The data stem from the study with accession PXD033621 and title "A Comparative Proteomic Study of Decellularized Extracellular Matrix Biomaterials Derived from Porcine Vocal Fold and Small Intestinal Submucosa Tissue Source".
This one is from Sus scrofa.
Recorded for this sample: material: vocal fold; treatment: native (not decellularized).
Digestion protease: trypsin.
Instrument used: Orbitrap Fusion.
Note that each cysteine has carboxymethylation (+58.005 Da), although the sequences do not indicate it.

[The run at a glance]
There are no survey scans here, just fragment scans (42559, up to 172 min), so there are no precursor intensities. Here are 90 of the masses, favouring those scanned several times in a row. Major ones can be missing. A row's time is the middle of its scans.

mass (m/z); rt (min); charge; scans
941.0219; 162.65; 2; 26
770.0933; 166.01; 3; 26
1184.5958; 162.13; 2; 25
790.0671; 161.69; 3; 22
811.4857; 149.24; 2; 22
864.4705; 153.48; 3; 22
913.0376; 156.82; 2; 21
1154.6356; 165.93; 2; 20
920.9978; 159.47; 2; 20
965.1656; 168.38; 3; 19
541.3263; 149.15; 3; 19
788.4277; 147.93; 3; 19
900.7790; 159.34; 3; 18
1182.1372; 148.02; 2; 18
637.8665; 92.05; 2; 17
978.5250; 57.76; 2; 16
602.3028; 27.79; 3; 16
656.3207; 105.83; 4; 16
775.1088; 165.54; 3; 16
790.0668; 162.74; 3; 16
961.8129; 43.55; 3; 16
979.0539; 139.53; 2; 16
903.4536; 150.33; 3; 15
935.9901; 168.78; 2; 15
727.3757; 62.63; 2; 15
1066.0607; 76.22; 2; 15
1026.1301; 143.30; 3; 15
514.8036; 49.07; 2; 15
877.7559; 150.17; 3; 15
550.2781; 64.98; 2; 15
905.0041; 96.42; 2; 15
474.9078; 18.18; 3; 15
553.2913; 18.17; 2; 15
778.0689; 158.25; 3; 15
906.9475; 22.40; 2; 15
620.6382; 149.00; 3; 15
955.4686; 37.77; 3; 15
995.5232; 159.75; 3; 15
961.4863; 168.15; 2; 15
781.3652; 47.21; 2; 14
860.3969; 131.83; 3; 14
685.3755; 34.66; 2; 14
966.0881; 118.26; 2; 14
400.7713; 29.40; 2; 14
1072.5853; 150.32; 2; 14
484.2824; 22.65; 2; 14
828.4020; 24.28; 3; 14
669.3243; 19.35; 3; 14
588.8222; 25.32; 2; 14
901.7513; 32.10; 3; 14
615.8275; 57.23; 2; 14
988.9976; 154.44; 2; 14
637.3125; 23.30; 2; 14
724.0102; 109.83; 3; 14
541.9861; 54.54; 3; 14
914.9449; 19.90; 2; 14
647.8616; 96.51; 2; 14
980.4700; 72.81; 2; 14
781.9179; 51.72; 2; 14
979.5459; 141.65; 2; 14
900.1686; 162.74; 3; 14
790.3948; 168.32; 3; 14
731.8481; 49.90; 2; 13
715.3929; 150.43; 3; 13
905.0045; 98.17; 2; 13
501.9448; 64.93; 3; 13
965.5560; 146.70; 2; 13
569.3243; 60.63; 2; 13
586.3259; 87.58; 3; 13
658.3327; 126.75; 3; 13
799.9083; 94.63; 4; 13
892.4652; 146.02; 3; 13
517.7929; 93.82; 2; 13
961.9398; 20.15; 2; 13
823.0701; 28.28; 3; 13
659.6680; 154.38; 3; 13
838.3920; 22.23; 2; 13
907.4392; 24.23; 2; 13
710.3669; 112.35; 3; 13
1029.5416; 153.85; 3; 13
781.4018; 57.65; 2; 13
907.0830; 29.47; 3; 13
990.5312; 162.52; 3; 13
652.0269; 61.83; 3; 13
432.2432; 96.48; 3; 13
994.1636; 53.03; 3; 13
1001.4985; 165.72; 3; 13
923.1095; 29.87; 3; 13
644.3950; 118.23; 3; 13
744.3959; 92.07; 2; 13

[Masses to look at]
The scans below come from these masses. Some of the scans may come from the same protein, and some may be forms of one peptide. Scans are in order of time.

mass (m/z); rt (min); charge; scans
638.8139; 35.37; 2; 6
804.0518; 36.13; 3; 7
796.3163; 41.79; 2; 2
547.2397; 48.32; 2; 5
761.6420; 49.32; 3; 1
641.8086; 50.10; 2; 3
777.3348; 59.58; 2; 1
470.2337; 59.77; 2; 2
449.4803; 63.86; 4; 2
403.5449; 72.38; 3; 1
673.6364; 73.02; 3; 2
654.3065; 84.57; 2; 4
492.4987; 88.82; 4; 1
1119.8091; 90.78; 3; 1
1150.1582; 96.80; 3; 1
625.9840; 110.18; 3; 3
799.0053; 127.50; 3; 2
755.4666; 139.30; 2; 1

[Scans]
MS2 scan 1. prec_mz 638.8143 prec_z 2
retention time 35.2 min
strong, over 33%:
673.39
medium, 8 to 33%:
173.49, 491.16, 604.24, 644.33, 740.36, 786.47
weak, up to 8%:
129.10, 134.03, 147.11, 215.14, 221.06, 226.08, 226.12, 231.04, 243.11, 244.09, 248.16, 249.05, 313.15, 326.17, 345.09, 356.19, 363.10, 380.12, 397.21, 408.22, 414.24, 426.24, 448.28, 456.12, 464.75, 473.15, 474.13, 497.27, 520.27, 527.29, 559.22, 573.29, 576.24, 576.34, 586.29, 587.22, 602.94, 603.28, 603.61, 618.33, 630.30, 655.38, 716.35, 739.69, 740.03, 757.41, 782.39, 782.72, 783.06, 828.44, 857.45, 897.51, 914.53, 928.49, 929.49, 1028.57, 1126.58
Fragment assignments:
| m/z | ion |
|---|---|
| 147.11 | y1 +K |
| 248.16 | y2 +T |
| 448.28 | y4 +SI |
| 576.34 | y5 +Q |
| 673.39 | y6 +P |
| 786.47 | y7 +L |
| 914.53 | y8 +Q |
| 1028.57 | y9 +N |
| 249.05 | b2 +CS |
| 363.10 | b3 +N |
| 491.16 | b4 +Q |
| 604.24 | b5 +L |
| 129.10 | y1-H2O |
| 655.38 | y6-H2O |
| 897.51 | y8-NH3 |
| 231.04 | b2-H2O |
| 345.09 | b3-H2O |
| 473.15 | b4-H2O |
| 474.13 | b4-NH3 |
| 587.22 | b5-NH3 |
| 134.03 | a1 |
| 221.06 | a2 |
| 576.24 | a5 |
| 630.30 | prec-NH3^2 |
| 215.14 | internal IT |
| 226.12 | internal PQ |
| 243.11 | internal NQ |
| 313.15 | internal PQS |
| 356.19 | internal NQL |
| 426.24 | internal LPQS |
| 527.29 | internal PQSIT |
Possible peptides: {"CSNQLPQSITK": "99%"}
Source protein: Fibrillin-1 (FBN1, Q9TV36)

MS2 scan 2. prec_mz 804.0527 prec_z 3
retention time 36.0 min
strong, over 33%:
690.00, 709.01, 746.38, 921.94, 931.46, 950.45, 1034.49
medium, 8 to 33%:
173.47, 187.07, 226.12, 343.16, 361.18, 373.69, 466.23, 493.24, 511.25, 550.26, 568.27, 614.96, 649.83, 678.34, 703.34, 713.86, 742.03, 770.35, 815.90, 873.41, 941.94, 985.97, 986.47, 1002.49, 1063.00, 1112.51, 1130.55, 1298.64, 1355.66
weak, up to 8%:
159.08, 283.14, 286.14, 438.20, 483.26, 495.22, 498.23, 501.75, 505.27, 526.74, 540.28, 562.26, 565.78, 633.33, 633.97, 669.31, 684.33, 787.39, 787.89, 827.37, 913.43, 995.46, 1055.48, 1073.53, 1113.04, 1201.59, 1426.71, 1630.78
Fragment assignments: -
Possible peptides: not identified

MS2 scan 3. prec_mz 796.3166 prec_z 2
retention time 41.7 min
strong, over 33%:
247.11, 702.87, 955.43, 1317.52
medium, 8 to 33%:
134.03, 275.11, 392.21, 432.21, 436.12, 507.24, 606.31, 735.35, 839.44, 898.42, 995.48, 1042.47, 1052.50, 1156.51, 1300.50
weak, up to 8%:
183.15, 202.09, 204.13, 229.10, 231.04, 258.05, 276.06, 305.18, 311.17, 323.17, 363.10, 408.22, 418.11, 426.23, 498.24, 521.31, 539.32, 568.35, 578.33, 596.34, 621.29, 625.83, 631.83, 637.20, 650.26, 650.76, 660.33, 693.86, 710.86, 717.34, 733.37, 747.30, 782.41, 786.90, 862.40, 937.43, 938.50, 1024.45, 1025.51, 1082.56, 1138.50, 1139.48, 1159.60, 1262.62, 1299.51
Fragment assignments:
| m/z | ion |
|---|---|
| 204.13 | y2 +GK |
| 305.18 | y3 +T |
| 392.21 | y4 +S |
| 507.24 | y5 +D |
| 606.31 | y6 +V |
| 735.35 | y7 +E |
| 898.42 | y8 +Y |
| 955.43 | y9 +G |
| 1042.47 | y10 +S |
| 1156.51 | y11 +N |
| 1317.52 | y12 +C |
| 275.11 | b2 +CI |
| 436.12 | b3 +C |
| 637.20 | b5 +NS |
| 717.34 | y7-H2O |
| 937.43 | y9-H2O |
| 1024.45 | y10-H2O |
| 1138.50 | y11-H2O |
| 1139.48 | y11-NH3 |
| 1299.51 | y12-H2O |
| 1300.50 | y12-NH3 |
| 650.26 | y12-H2O^2 |
| 650.76 | y12-NH3^2 |
| 418.11 | b3-H2O |
| 134.03 | a1 |
| 247.11 | a2 |
| 276.06 | internal CN |
| 363.10 | internal CNS |
Possible peptides: {"CICNSGYEVDSTGK": "99%"}
Source protein: Fibrillin-1 (FBN1, Q9TV36)

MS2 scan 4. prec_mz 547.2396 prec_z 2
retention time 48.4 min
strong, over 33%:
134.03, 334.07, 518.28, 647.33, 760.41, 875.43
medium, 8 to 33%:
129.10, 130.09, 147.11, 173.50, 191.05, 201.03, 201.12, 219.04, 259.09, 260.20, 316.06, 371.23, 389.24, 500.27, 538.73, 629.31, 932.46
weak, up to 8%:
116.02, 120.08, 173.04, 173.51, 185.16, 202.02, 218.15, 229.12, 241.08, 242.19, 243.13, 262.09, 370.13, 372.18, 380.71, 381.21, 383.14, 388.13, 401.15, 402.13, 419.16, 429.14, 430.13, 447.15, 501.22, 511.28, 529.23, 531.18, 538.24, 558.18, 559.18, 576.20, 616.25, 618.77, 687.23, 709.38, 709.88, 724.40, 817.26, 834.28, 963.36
Fragment assignments:
| m/z | ion |
|---|---|
| 147.11 | y1 +K |
| 260.20 | y2 +L |
| 389.24 | y3 +E |
| 518.28 | y4 +E |
| 647.33 | y5 +E |
| 760.41 | y6 +L |
| 380.71 | y6^2 |
| 875.43 | y7 +D |
| 932.46 | y8 +G |
| 219.04 | b2 +CG |
| 334.07 | b3 +D |
| 447.15 | b4 +L |
| 576.20 | b5 +E |
| 834.28 | b7 +EE |
| 129.10 | y1-H2O |
| 130.09 | y1-NH3 |
| 242.19 | y2-H2O |
| 371.23 | y3-H2O |
| 500.27 | y4-H2O |
| 629.31 | y5-H2O |
| 201.03 | b2-H2O |
| 316.06 | b3-H2O |
| 429.14 | b4-H2O |
| 558.18 | b5-H2O |
| 687.23 | b6-H2O |
| 134.03 | a1 |
| 191.05 | a2 |
| 419.16 | a4 |
| 538.24 | prec-H2O^2 |
| 538.73 | prec-NH3^2 |
| 201.12 | internal DL-CO |
| 229.12 | internal DL |
| 241.08 | internal EE-H2O |
| 243.13 | internal LE |
| 259.09 | internal EE |
| 370.13 | internal EEE-H2O |
| 372.18 | internal LEE |
| 388.13 | internal EEE |
| 501.22 | internal LEEE |
Possible peptides: {"CGDLEEELK": "99%"}
Source protein: Tropomyosin 2 (TPM2, A0A8D0X948)

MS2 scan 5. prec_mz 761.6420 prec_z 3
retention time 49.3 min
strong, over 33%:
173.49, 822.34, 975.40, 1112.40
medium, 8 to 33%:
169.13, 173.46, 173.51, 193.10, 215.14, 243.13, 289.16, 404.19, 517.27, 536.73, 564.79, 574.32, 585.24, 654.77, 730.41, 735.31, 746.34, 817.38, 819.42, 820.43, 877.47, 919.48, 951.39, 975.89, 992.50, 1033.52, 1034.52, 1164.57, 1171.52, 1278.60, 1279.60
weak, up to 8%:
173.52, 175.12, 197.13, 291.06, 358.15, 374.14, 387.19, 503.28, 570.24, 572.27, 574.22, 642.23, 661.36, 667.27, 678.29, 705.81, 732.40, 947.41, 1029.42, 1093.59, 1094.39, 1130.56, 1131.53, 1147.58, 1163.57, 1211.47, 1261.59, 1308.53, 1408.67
Fragment assignments:
| m/z | ion |
|---|---|
| 175.12 | y1 +R |
| 289.16 | y3 +GG |
| 404.19 | y4 +N[Deamidated] |
| 517.27 | y5 +L |
| 678.29 | y6 +C |
| 735.31 | y7 +G |
| 822.34 | y8 +S |
| 951.39 | y9 +E |
| 1112.40 | y10 +C |
| 1211.47 | y11 +V |
| 1308.53 | y12 +P |
| 654.77 | y12^2 |
| 975.40 | b9 |
| 536.73 | b10^2 +P |
| 1171.52 | b11 +V |
| 1094.39 | y10-H2O |
| 193.10 | a2 |
| 947.41 | a9 |
| 574.22 | internal PVCES |
Possible peptides: {"GYIGTHCGQPVCESGCLN[Deamidated]GGR": "99%"}
Source protein: Fibrillin-1 (FBN1, Q9TV36)

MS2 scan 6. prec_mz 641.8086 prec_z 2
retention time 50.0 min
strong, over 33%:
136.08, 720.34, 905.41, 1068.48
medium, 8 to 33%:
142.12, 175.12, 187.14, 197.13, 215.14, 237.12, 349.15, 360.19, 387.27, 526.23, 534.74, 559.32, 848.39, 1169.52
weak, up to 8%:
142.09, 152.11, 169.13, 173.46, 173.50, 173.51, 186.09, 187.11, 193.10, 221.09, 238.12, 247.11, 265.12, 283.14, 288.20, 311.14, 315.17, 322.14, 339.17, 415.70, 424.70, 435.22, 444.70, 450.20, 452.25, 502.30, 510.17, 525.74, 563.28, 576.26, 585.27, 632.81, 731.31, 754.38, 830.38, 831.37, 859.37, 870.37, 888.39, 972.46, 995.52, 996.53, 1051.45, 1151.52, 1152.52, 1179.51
Fragment assignments:
| m/z | ion |
|---|---|
| 175.12 | y1 +R |
| 288.20 | y2 +L |
| 387.27 | y3 +V |
| 502.30 | y4 +D |
| 559.32 | y5 +G |
| 720.34 | y6 +C |
| 848.39 | y7 +Q |
| 424.70 | y7^2 |
| 905.41 | y8 +G |
| 1068.48 | y9 +Y |
| 534.74 | y9^2 |
| 1169.52 | y10 +T |
| 585.27 | y10^2 |
| 215.14 | b2 +IT |
| 435.22 | b4 +YG |
| 563.28 | b5 +Q |
| 830.38 | y7-H2O |
| 831.37 | y7-NH3 |
| 415.70 | y7-H2O^2 |
| 888.39 | y8-NH3 |
| 444.70 | y8-NH3^2 |
| 1051.45 | y9-NH3 |
| 525.74 | y9-H2O^2 |
| 526.23 | y9-NH3^2 |
| 1151.52 | y10-H2O |
| 576.26 | y10-H2O^2 |
| 197.13 | b2-H2O |
| 360.19 | b3-H2O |
| 187.14 | a2 |
| 632.81 | prec-H2O^2 |
| 186.09 | internal GQ |
| 193.10 | internal YG-CO |
| 221.09 | internal YG |
| 237.12 | internal TY-CO |
| 247.11 | internal TY-H2O |
| 265.12 | internal TY |
| 322.14 | internal TYG |
| 349.15 | internal YGQ |
| 450.20 | internal TYGQ |
| 510.17 | internal YGQC |
| 136.08 | imm(Y) |
| 1152.52 | y10-H2O isotope |
Possible peptides: {"ITYGQCGDVLR": "99%"}
Source protein: Myosin light chain 3 (MYL3, A0A8D1E7N7)

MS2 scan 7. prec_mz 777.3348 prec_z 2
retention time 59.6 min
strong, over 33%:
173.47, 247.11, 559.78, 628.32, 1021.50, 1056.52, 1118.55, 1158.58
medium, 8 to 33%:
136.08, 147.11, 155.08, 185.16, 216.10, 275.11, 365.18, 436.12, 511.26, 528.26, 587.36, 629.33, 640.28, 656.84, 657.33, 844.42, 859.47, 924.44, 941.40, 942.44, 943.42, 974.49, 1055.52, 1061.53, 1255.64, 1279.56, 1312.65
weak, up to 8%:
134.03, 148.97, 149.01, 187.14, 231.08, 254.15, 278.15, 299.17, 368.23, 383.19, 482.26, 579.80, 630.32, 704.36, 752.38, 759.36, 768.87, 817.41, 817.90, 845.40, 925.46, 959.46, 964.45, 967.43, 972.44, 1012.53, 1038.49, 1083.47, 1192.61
Fragment assignments:
| m/z | ion |
|---|---|
| 147.11 | y1 +K |
| 704.36 | y6 |
| 924.44 | y8 +GY |
| 1021.50 | y9 +P |
| 1118.55 | y10 +P |
| 559.78 | y10^2 |
| 1279.56 | y11 +C |
| 640.28 | y11^2 |
| 275.11 | b2 +CI |
| 436.12 | b3 +C |
| 134.03 | a1 |
| 247.11 | a2 |
| 136.08 | imm(Y) |
Possible peptides: {"CICPPGYSLQNDK": "99%"}
Source protein: Fibrillin-1 (FBN1, Q9TV36)

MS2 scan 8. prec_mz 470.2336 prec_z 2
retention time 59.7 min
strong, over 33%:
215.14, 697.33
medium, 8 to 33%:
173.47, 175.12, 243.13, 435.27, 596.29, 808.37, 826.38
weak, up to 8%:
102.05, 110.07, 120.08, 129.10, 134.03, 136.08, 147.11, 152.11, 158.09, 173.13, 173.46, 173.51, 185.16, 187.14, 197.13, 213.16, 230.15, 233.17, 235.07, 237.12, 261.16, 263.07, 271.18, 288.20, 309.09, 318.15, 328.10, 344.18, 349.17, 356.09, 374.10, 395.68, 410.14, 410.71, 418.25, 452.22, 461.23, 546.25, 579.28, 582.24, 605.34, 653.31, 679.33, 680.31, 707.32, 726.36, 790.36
Fragment assignments:
| m/z | ion |
|---|---|
| 175.12 | y1 +R |
| 288.20 | y2 +L |
| 435.27 | y3 +F |
| 596.29 | y4 +C |
| 697.33 | y5 +T |
| 349.17 | y5^2 |
| 826.38 | y6 +E |
| 243.13 | b2 +LE |
| 344.18 | b3 +T |
| 158.09 | y1-NH3 |
| 271.18 | y2-NH3 |
| 418.25 | y3-NH3 |
| 679.33 | y5-H2O |
| 680.31 | y5-NH3 |
| 808.37 | y6-H2O |
| 215.14 | a2 |
| 461.23 | prec-H2O^2 |
| 233.17 | internal FL-CO |
| 235.07 | internal TC-CO |
| 261.16 | internal FL |
| 263.07 | internal TC |
| 309.09 | internal CF |
| 410.14 | internal TCF |
| 102.05 | imm(E) |
| 120.08 | imm(F) |
Possible peptides: {"LETCFLR": "99%"}
Source protein: Fibrillin-1 (FBN1, Q9TV36)

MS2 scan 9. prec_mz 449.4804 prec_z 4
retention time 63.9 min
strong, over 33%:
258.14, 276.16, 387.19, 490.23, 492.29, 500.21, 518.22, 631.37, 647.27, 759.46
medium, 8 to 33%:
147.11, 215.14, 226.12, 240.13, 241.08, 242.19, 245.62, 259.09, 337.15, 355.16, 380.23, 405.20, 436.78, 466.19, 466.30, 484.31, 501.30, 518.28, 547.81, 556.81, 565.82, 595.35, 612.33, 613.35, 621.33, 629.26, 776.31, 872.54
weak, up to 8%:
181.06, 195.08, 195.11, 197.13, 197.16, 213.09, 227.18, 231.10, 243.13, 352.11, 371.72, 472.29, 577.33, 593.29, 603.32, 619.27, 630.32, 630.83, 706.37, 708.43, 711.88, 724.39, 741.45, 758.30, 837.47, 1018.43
Fragment assignments:
| m/z | ion |
|---|---|
| 147.11 | y1 +K |
| 276.16 | y2 +E |
| 405.20 | y3 +E |
| 518.28 | y4 +L |
| 631.37 | y5 +L |
| 759.46 | y6 +K |
| 380.23 | y6^2 |
| 872.54 | y7 +I |
| 436.78 | y7^2 |
| 501.30 | y8^2 +E |
| 565.82 | y9^2 +E |
| 711.88 | y11^2 +YE |
| 258.14 | y2-H2O |
| 387.19 | y3-H2O |
| 741.45 | y6-H2O |
| 371.72 | y6-NH3^2 |
| 492.29 | y8-H2O^2 |
| 556.81 | y9-H2O^2 |
| 355.16 | b3-H2O |
| 518.22 | b4-H2O |
| 647.27 | b5-H2O |
| 776.31 | b6-H2O |
| 1018.43 | b8-H2O |
| 215.14 | internal EI-CO |
| 227.18 | internal LL |
| 231.10 | internal EE-CO |
| 241.08 | internal EE-H2O |
| 242.19 | internal IK |
| 243.13 | internal EI |
| 259.09 | internal EE |
| 484.31 | internal EIKL |
Possible peptides: {"EDKYEEEIKLLEEK": "99%"}
Source protein: Tropomyosin 2 (TPM2, A0A8D0X948)

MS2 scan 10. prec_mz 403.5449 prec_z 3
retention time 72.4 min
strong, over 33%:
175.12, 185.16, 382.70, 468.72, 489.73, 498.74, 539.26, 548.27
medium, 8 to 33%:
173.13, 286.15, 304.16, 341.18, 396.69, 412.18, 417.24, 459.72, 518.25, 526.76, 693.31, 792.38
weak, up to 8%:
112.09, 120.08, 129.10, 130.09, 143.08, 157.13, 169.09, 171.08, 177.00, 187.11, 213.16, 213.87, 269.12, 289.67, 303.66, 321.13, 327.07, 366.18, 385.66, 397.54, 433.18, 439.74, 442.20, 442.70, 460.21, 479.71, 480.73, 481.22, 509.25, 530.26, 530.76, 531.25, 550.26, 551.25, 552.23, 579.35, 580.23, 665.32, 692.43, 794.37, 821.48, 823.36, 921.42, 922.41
Fragment assignments:
| m/z | ion |
|---|---|
| 175.12 | y1 +R |
| 304.16 | y2 +E |
| 417.24 | y3 +L |
| 321.13 | y5^2 +GE[Cation:Ca] |
| 385.66 | y6^2 +E |
| 442.20 | y7^2 +L |
| 498.74 | y8^2 +I |
| 548.27 | y9^2 +V |
| 213.16 | b2 +LV |
| 792.38 | b7 |
| 286.15 | y2-H2O |
| 489.73 | y8-H2O^2 |
| 539.26 | y9-H2O^2 |
| 185.16 | a2 |
| 397.54 | prec-H2O^3 |
| 112.09 | imm(R-NH3) |
Possible peptides: {"LVILEGELER and a calcium ion in place of two protons (+37.947 Da), position not fixed by the fragments": "90%"}
Source protein: Tropomyosin 2 (TPM2, A0A8D0X948)

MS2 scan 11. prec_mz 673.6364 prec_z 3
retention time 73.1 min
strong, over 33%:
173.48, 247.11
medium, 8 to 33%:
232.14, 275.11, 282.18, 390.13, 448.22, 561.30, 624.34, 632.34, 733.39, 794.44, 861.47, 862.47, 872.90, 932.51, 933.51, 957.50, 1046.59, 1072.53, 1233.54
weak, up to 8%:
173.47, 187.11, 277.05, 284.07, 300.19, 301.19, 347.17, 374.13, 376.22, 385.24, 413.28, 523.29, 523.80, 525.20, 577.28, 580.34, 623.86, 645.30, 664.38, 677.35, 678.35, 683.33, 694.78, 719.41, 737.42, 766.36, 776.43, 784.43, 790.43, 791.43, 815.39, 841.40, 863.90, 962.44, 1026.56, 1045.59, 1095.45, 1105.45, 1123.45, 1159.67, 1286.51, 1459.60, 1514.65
Fragment assignments:
| m/z | ion |
|---|---|
| 232.14 | y2 +GR |
| 347.17 | y3 +N[Deamidated] |
| 448.22 | y4 +T |
| 561.30 | y5 +L |
| 632.34 | y6 +A |
| 733.39 | y7 +T |
| 815.39 | y14^2 |
| 872.90 | y15^2 +D |
| 275.11 | b2 +CI |
| 390.13 | b3 +D |
| 645.30 | b5 +VR |
| 962.44 | b8 +PGY |
| 1123.45 | b9 +C |
| 863.90 | y15-H2O^2 |
| 1105.45 | b9-H2O |
| 247.11 | a2 |
Possible peptides: {"CIDVRPGYCYTALTN[Deamidated]GR": "99%"}
Source protein: Fibrillin-1 (FBN1, Q9TV36)

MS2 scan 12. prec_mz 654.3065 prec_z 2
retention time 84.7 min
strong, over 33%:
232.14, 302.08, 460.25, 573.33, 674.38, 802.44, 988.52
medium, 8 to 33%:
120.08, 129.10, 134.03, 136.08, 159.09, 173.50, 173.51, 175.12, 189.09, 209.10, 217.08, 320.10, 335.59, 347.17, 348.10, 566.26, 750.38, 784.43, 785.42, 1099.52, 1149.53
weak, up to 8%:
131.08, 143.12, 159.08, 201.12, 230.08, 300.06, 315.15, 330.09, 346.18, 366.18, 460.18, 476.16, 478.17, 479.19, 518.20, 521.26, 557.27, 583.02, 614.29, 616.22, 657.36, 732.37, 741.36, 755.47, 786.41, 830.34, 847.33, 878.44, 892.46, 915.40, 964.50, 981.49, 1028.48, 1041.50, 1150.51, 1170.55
Fragment assignments:
| m/z | ion |
|---|---|
| 175.12 | y1 +R |
| 232.14 | y2 +G |
| 347.17 | y3 +D |
| 460.25 | y4 +I |
| 573.33 | y5 +I |
| 674.38 | y6 +T |
| 802.44 | y7 +Q |
| 988.52 | y8 +W |
| 1149.53 | y9 +C |
| 159.08 | b2 +GT |
| 657.36 | y6-NH3 |
| 784.43 | y7-H2O |
| 785.42 | y7-NH3 |
| 302.08 | b3-H2O |
| 616.22 | b5-H2O |
| 131.08 | a2 |
| 315.15 | internal WQ |
| 348.10 | internal CW |
| 159.09 | imm(W) |
Possible peptides: {"GTCWQTIIDGR": "99%"}
Source protein: Fibrillin-1 (FBN1, Q9TV36)

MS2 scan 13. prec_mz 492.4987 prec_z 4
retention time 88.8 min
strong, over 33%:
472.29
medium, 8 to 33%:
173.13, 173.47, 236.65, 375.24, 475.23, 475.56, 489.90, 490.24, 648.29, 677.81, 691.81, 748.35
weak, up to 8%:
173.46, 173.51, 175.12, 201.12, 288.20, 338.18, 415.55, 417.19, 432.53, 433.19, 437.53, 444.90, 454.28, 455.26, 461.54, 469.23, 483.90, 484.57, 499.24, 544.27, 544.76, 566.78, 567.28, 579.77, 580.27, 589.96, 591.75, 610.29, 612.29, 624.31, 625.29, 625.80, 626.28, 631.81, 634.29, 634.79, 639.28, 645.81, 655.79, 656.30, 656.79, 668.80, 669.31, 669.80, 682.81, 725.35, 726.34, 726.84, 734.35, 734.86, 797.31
Fragment assignments: -
Possible peptides: no confident match

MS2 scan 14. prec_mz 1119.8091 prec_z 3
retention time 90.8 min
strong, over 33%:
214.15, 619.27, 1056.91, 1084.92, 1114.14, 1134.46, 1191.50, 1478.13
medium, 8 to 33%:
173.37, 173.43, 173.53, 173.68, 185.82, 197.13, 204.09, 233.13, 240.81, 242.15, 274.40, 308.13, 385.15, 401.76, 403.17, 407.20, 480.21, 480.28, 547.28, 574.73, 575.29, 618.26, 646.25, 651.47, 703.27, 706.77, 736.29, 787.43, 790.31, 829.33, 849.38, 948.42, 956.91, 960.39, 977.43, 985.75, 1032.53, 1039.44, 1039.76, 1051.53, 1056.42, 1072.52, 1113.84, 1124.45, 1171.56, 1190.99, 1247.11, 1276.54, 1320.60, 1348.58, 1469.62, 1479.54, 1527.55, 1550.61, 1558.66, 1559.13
Fragment assignments:
| m/z | ion |
|---|---|
| 308.13 | y2 +CK |
| 407.20 | y3 +V |
| 619.27 | y5 +PD |
| 706.77 | y11^2 |
| 1527.55 | y12 +D |
| 1056.42 | y18^2 |
| 1084.92 | y19^2 +G |
| 1134.46 | y20^2 +V |
| 1190.99 | y21^2 +I |
| 1478.13 | y27^2 |
| 1558.66 | y28^2 +C |
| 242.15 | b2 +QI |
| 403.17 | b3 +C |
| 977.43 | b9 |
| 574.73 | y9-H2O^2 |
| 1469.62 | y27-NH3^2 |
| 385.15 | b3-H2O |
| 646.25 | b5-NH3 |
| 703.27 | b6-NH3 |
| 790.31 | b7-NH3 |
| 960.39 | b9-NH3 |
| 1072.52 | b10-H2O |
| 1171.56 | b11-H2O |
| 214.15 | a2 |
| 1114.14 | prec-NH3^3 |
| 575.29 | internal PYGSGI |
| 1191.50 | y21^2 isotope |
Possible peptides: {"QICPYGSGIIVGPDDSAVDMDECKEPDVCK": "90%"}
Source protein: Fibrillin-1 (FBN1, Q9TV36)

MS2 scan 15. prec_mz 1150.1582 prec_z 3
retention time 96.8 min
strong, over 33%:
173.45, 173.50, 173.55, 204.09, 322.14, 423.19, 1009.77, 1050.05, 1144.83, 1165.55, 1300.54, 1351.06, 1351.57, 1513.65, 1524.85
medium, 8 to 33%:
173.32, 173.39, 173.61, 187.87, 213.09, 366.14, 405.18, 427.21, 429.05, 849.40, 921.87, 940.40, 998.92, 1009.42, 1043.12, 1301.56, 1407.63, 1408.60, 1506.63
Fragment assignments:
| m/z | ion |
|---|---|
| 940.40 | y7 |
| 1300.54 | y22^2 |
| 1351.06 | y23^2 +T |
| 1513.65 | y26^2 +PDI |
| 1043.12 | y27^3 +T |
| 322.14 | b3 +TGY |
| 423.19 | b4 +T |
| 849.40 | b8 |
| 405.18 | b4-H2O |
| 1351.57 | y23^2 isotope |
Possible peptides: {"TGYTPDITGTACVDLNECNQAPKPCNFICK": "60%"}
Source protein: Fibrillin-1 (FBN1, Q9TV36), if the peptide is right

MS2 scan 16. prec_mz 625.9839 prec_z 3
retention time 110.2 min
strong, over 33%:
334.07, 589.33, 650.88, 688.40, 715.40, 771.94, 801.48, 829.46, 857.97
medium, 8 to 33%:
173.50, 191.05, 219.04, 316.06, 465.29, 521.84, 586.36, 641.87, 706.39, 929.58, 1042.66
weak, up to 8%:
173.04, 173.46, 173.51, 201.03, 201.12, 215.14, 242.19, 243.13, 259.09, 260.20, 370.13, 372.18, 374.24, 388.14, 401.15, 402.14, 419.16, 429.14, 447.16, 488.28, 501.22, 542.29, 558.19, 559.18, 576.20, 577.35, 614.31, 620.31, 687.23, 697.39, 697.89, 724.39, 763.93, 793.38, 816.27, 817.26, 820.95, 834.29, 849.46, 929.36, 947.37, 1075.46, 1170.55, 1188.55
Relative to scan 4, the neutral mass is about 782.47 Da heavier. Recurring here: that scan's b2, b3, b4, b5, b7 and y2. Shifted by that mass, divided by the ion's charge: that scan's y1 to 929.58 (y8 here), y6^2 to 771.94 (y13^2 here).
Fragment assignments:
| m/z | ion |
|---|---|
| 260.20 | y2 +LK |
| 374.24 | y3 +N |
| 488.28 | y4 +N |
| 589.33 | y5 +T |
| 688.40 | y6 +V |
| 801.48 | y7 +I |
| 929.58 | y8 +K |
| 465.29 | y8^2 |
| 1042.66 | y9 +L |
| 521.84 | y9^2 |
| 586.36 | y10^2 +E |
| 650.88 | y11^2 +E |
| 715.40 | y12^2 +E |
| 771.94 | y13^2 +L |
| 829.46 | y14^2 +D |
| 857.97 | y15^2 +G |
| 219.04 | b2 +CG |
| 334.07 | b3 +D |
| 447.16 | b4 +L |
| 576.20 | b5 +E |
| 834.29 | b7 +EE |
| 947.37 | b8 +L |
| 1075.46 | b9 +K |
| 1188.55 | b10 +I |
| 242.19 | y2-H2O |
| 577.35 | y10-H2O^2 |
| 641.87 | y11-H2O^2 |
| 706.39 | y12-H2O^2 |
| 820.95 | y14-NH3^2 |
| 849.46 | y15-NH3^2 |
| 201.03 | b2-H2O |
| 316.06 | b3-H2O |
| 429.14 | b4-H2O |
| 558.19 | b5-H2O |
| 687.23 | b6-H2O |
| 816.27 | b7-H2O |
| 929.36 | b8-H2O |
| 191.05 | a2 |
| 419.16 | a4 |
| 620.31 | prec-NH3^3 |
| 201.12 | internal VT |
| 215.14 | internal LE-CO |
| 243.13 | internal LE |
| 259.09 | internal EE |
| 370.13 | internal EEE-H2O |
| 372.18 | internal LEE |
| 388.14 | internal EEE |
| 501.22 | internal LEEE |
Possible peptides: {"CGDLEEELKIVTNNLK": "99%"}
Source protein: Tropomyosin 2 (TPM2, A0A8D0X948)

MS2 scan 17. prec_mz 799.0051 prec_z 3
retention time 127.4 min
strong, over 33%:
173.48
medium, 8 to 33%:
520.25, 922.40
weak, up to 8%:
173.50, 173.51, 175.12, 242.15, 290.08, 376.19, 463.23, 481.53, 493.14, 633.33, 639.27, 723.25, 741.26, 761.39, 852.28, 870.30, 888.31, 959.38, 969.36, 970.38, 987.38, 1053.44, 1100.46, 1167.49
Fragment assignments:
| m/z | ion |
|---|---|
| 175.12 | y1 +R |
| 376.19 | y3 +SN |
| 463.23 | y4 +S |
| 520.25 | y5 +G |
| 633.33 | y6 +I |
| 761.39 | y7 +Q |
| 922.40 | y8 +C |
| 1053.44 | y9 +M |
| 1167.49 | y10 +N |
| 888.31 | b7 |
| 987.38 | b8 +V |
| 1100.46 | b9 +L |
| 639.27 | y11-H2O^2 |
| 493.14 | b4-H2O |
| 870.30 | b7-H2O |
| 969.36 | b8-H2O |
| 959.38 | a8 |
Possible peptides: {"EGYCFTEVLQNMCQIGSSNR": "99%"}
Source protein: Fibrillin-1 (FBN1, Q9TV36)

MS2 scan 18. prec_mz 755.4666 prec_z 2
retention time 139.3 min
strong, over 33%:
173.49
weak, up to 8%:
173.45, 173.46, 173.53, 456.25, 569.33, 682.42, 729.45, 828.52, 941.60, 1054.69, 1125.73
Fragment assignments:
| m/z | ion |
|---|---|
| 729.45 | y6 |
| 828.52 | y7 +V |
| 941.60 | y8 +L |
| 1054.69 | y9 +L |
| 1125.73 | y10 +A |
| 456.25 | b5 |
| 569.33 | b6 +L |
| 682.42 | b7 +L |
Possible peptides: {"IAAEALLVLQELVK": "90%"}
Source protein: Cullin associated and neddylation dissociated 2 (putative) (CAND2, A0A8D1LCC4)

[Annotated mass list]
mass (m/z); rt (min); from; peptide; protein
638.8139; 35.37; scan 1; CSNQLPQSITK; FBN1
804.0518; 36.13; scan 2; unassigned; -
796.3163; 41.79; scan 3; CICNSGYEVDSTGK; FBN1
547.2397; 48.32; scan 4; CGDLEEELK; TPM2
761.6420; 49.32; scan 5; GYIGTHCGQPVCESGCLN[Deamidated]GGR; FBN1
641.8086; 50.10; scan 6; ITYGQCGDVLR; MYL3
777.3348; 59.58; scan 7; CICPPGYSLQNDK; FBN1
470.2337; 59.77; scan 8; LETCFLR; FBN1
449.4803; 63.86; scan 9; EDKYEEEIKLLEEK; TPM2
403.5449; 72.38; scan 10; LVILEGELER, carrying a calcium ion in place of two protons (+37.947 Da) at an undetermined site; TPM2
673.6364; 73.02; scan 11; CIDVRPGYCYTALTN[Deamidated]GR; FBN1
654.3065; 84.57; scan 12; GTCWQTIIDGR; FBN1
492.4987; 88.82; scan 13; unassigned; -
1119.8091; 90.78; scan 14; QICPYGSGIIVGPDDSAVDMDECKEPDVCK; FBN1
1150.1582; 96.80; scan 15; TGYTPDITGTACVDLNECNQAPKPCNFICK (uncertain); FBN1, if the peptide is right
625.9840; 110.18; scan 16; CGDLEEELKIVTNNLK; TPM2
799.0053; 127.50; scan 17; EGYCFTEVLQNMCQIGSSNR; FBN1
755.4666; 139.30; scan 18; IAAEALLVLQELVK; CAND2

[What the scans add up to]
- Scans 1, 3, 5, 7, 8, 11, 12, 14 and 17: 9 peptides of Fibrillin-1 (FBN1, Q9TV36). These scans cover residues 139-159, 328-355, 748-761, 851-861, 955-961, 1998-2010, 2109-2138 and 2336-2355 of its 2871 residues. Scan 15 may belong here too.
- Scans 4, 9, 10 and 16: 4 peptides of Tropomyosin 2 (TPM2, A0A8D0X948). These scans cover residues 244-253, 265-280 and 293-306 of its 359 residues.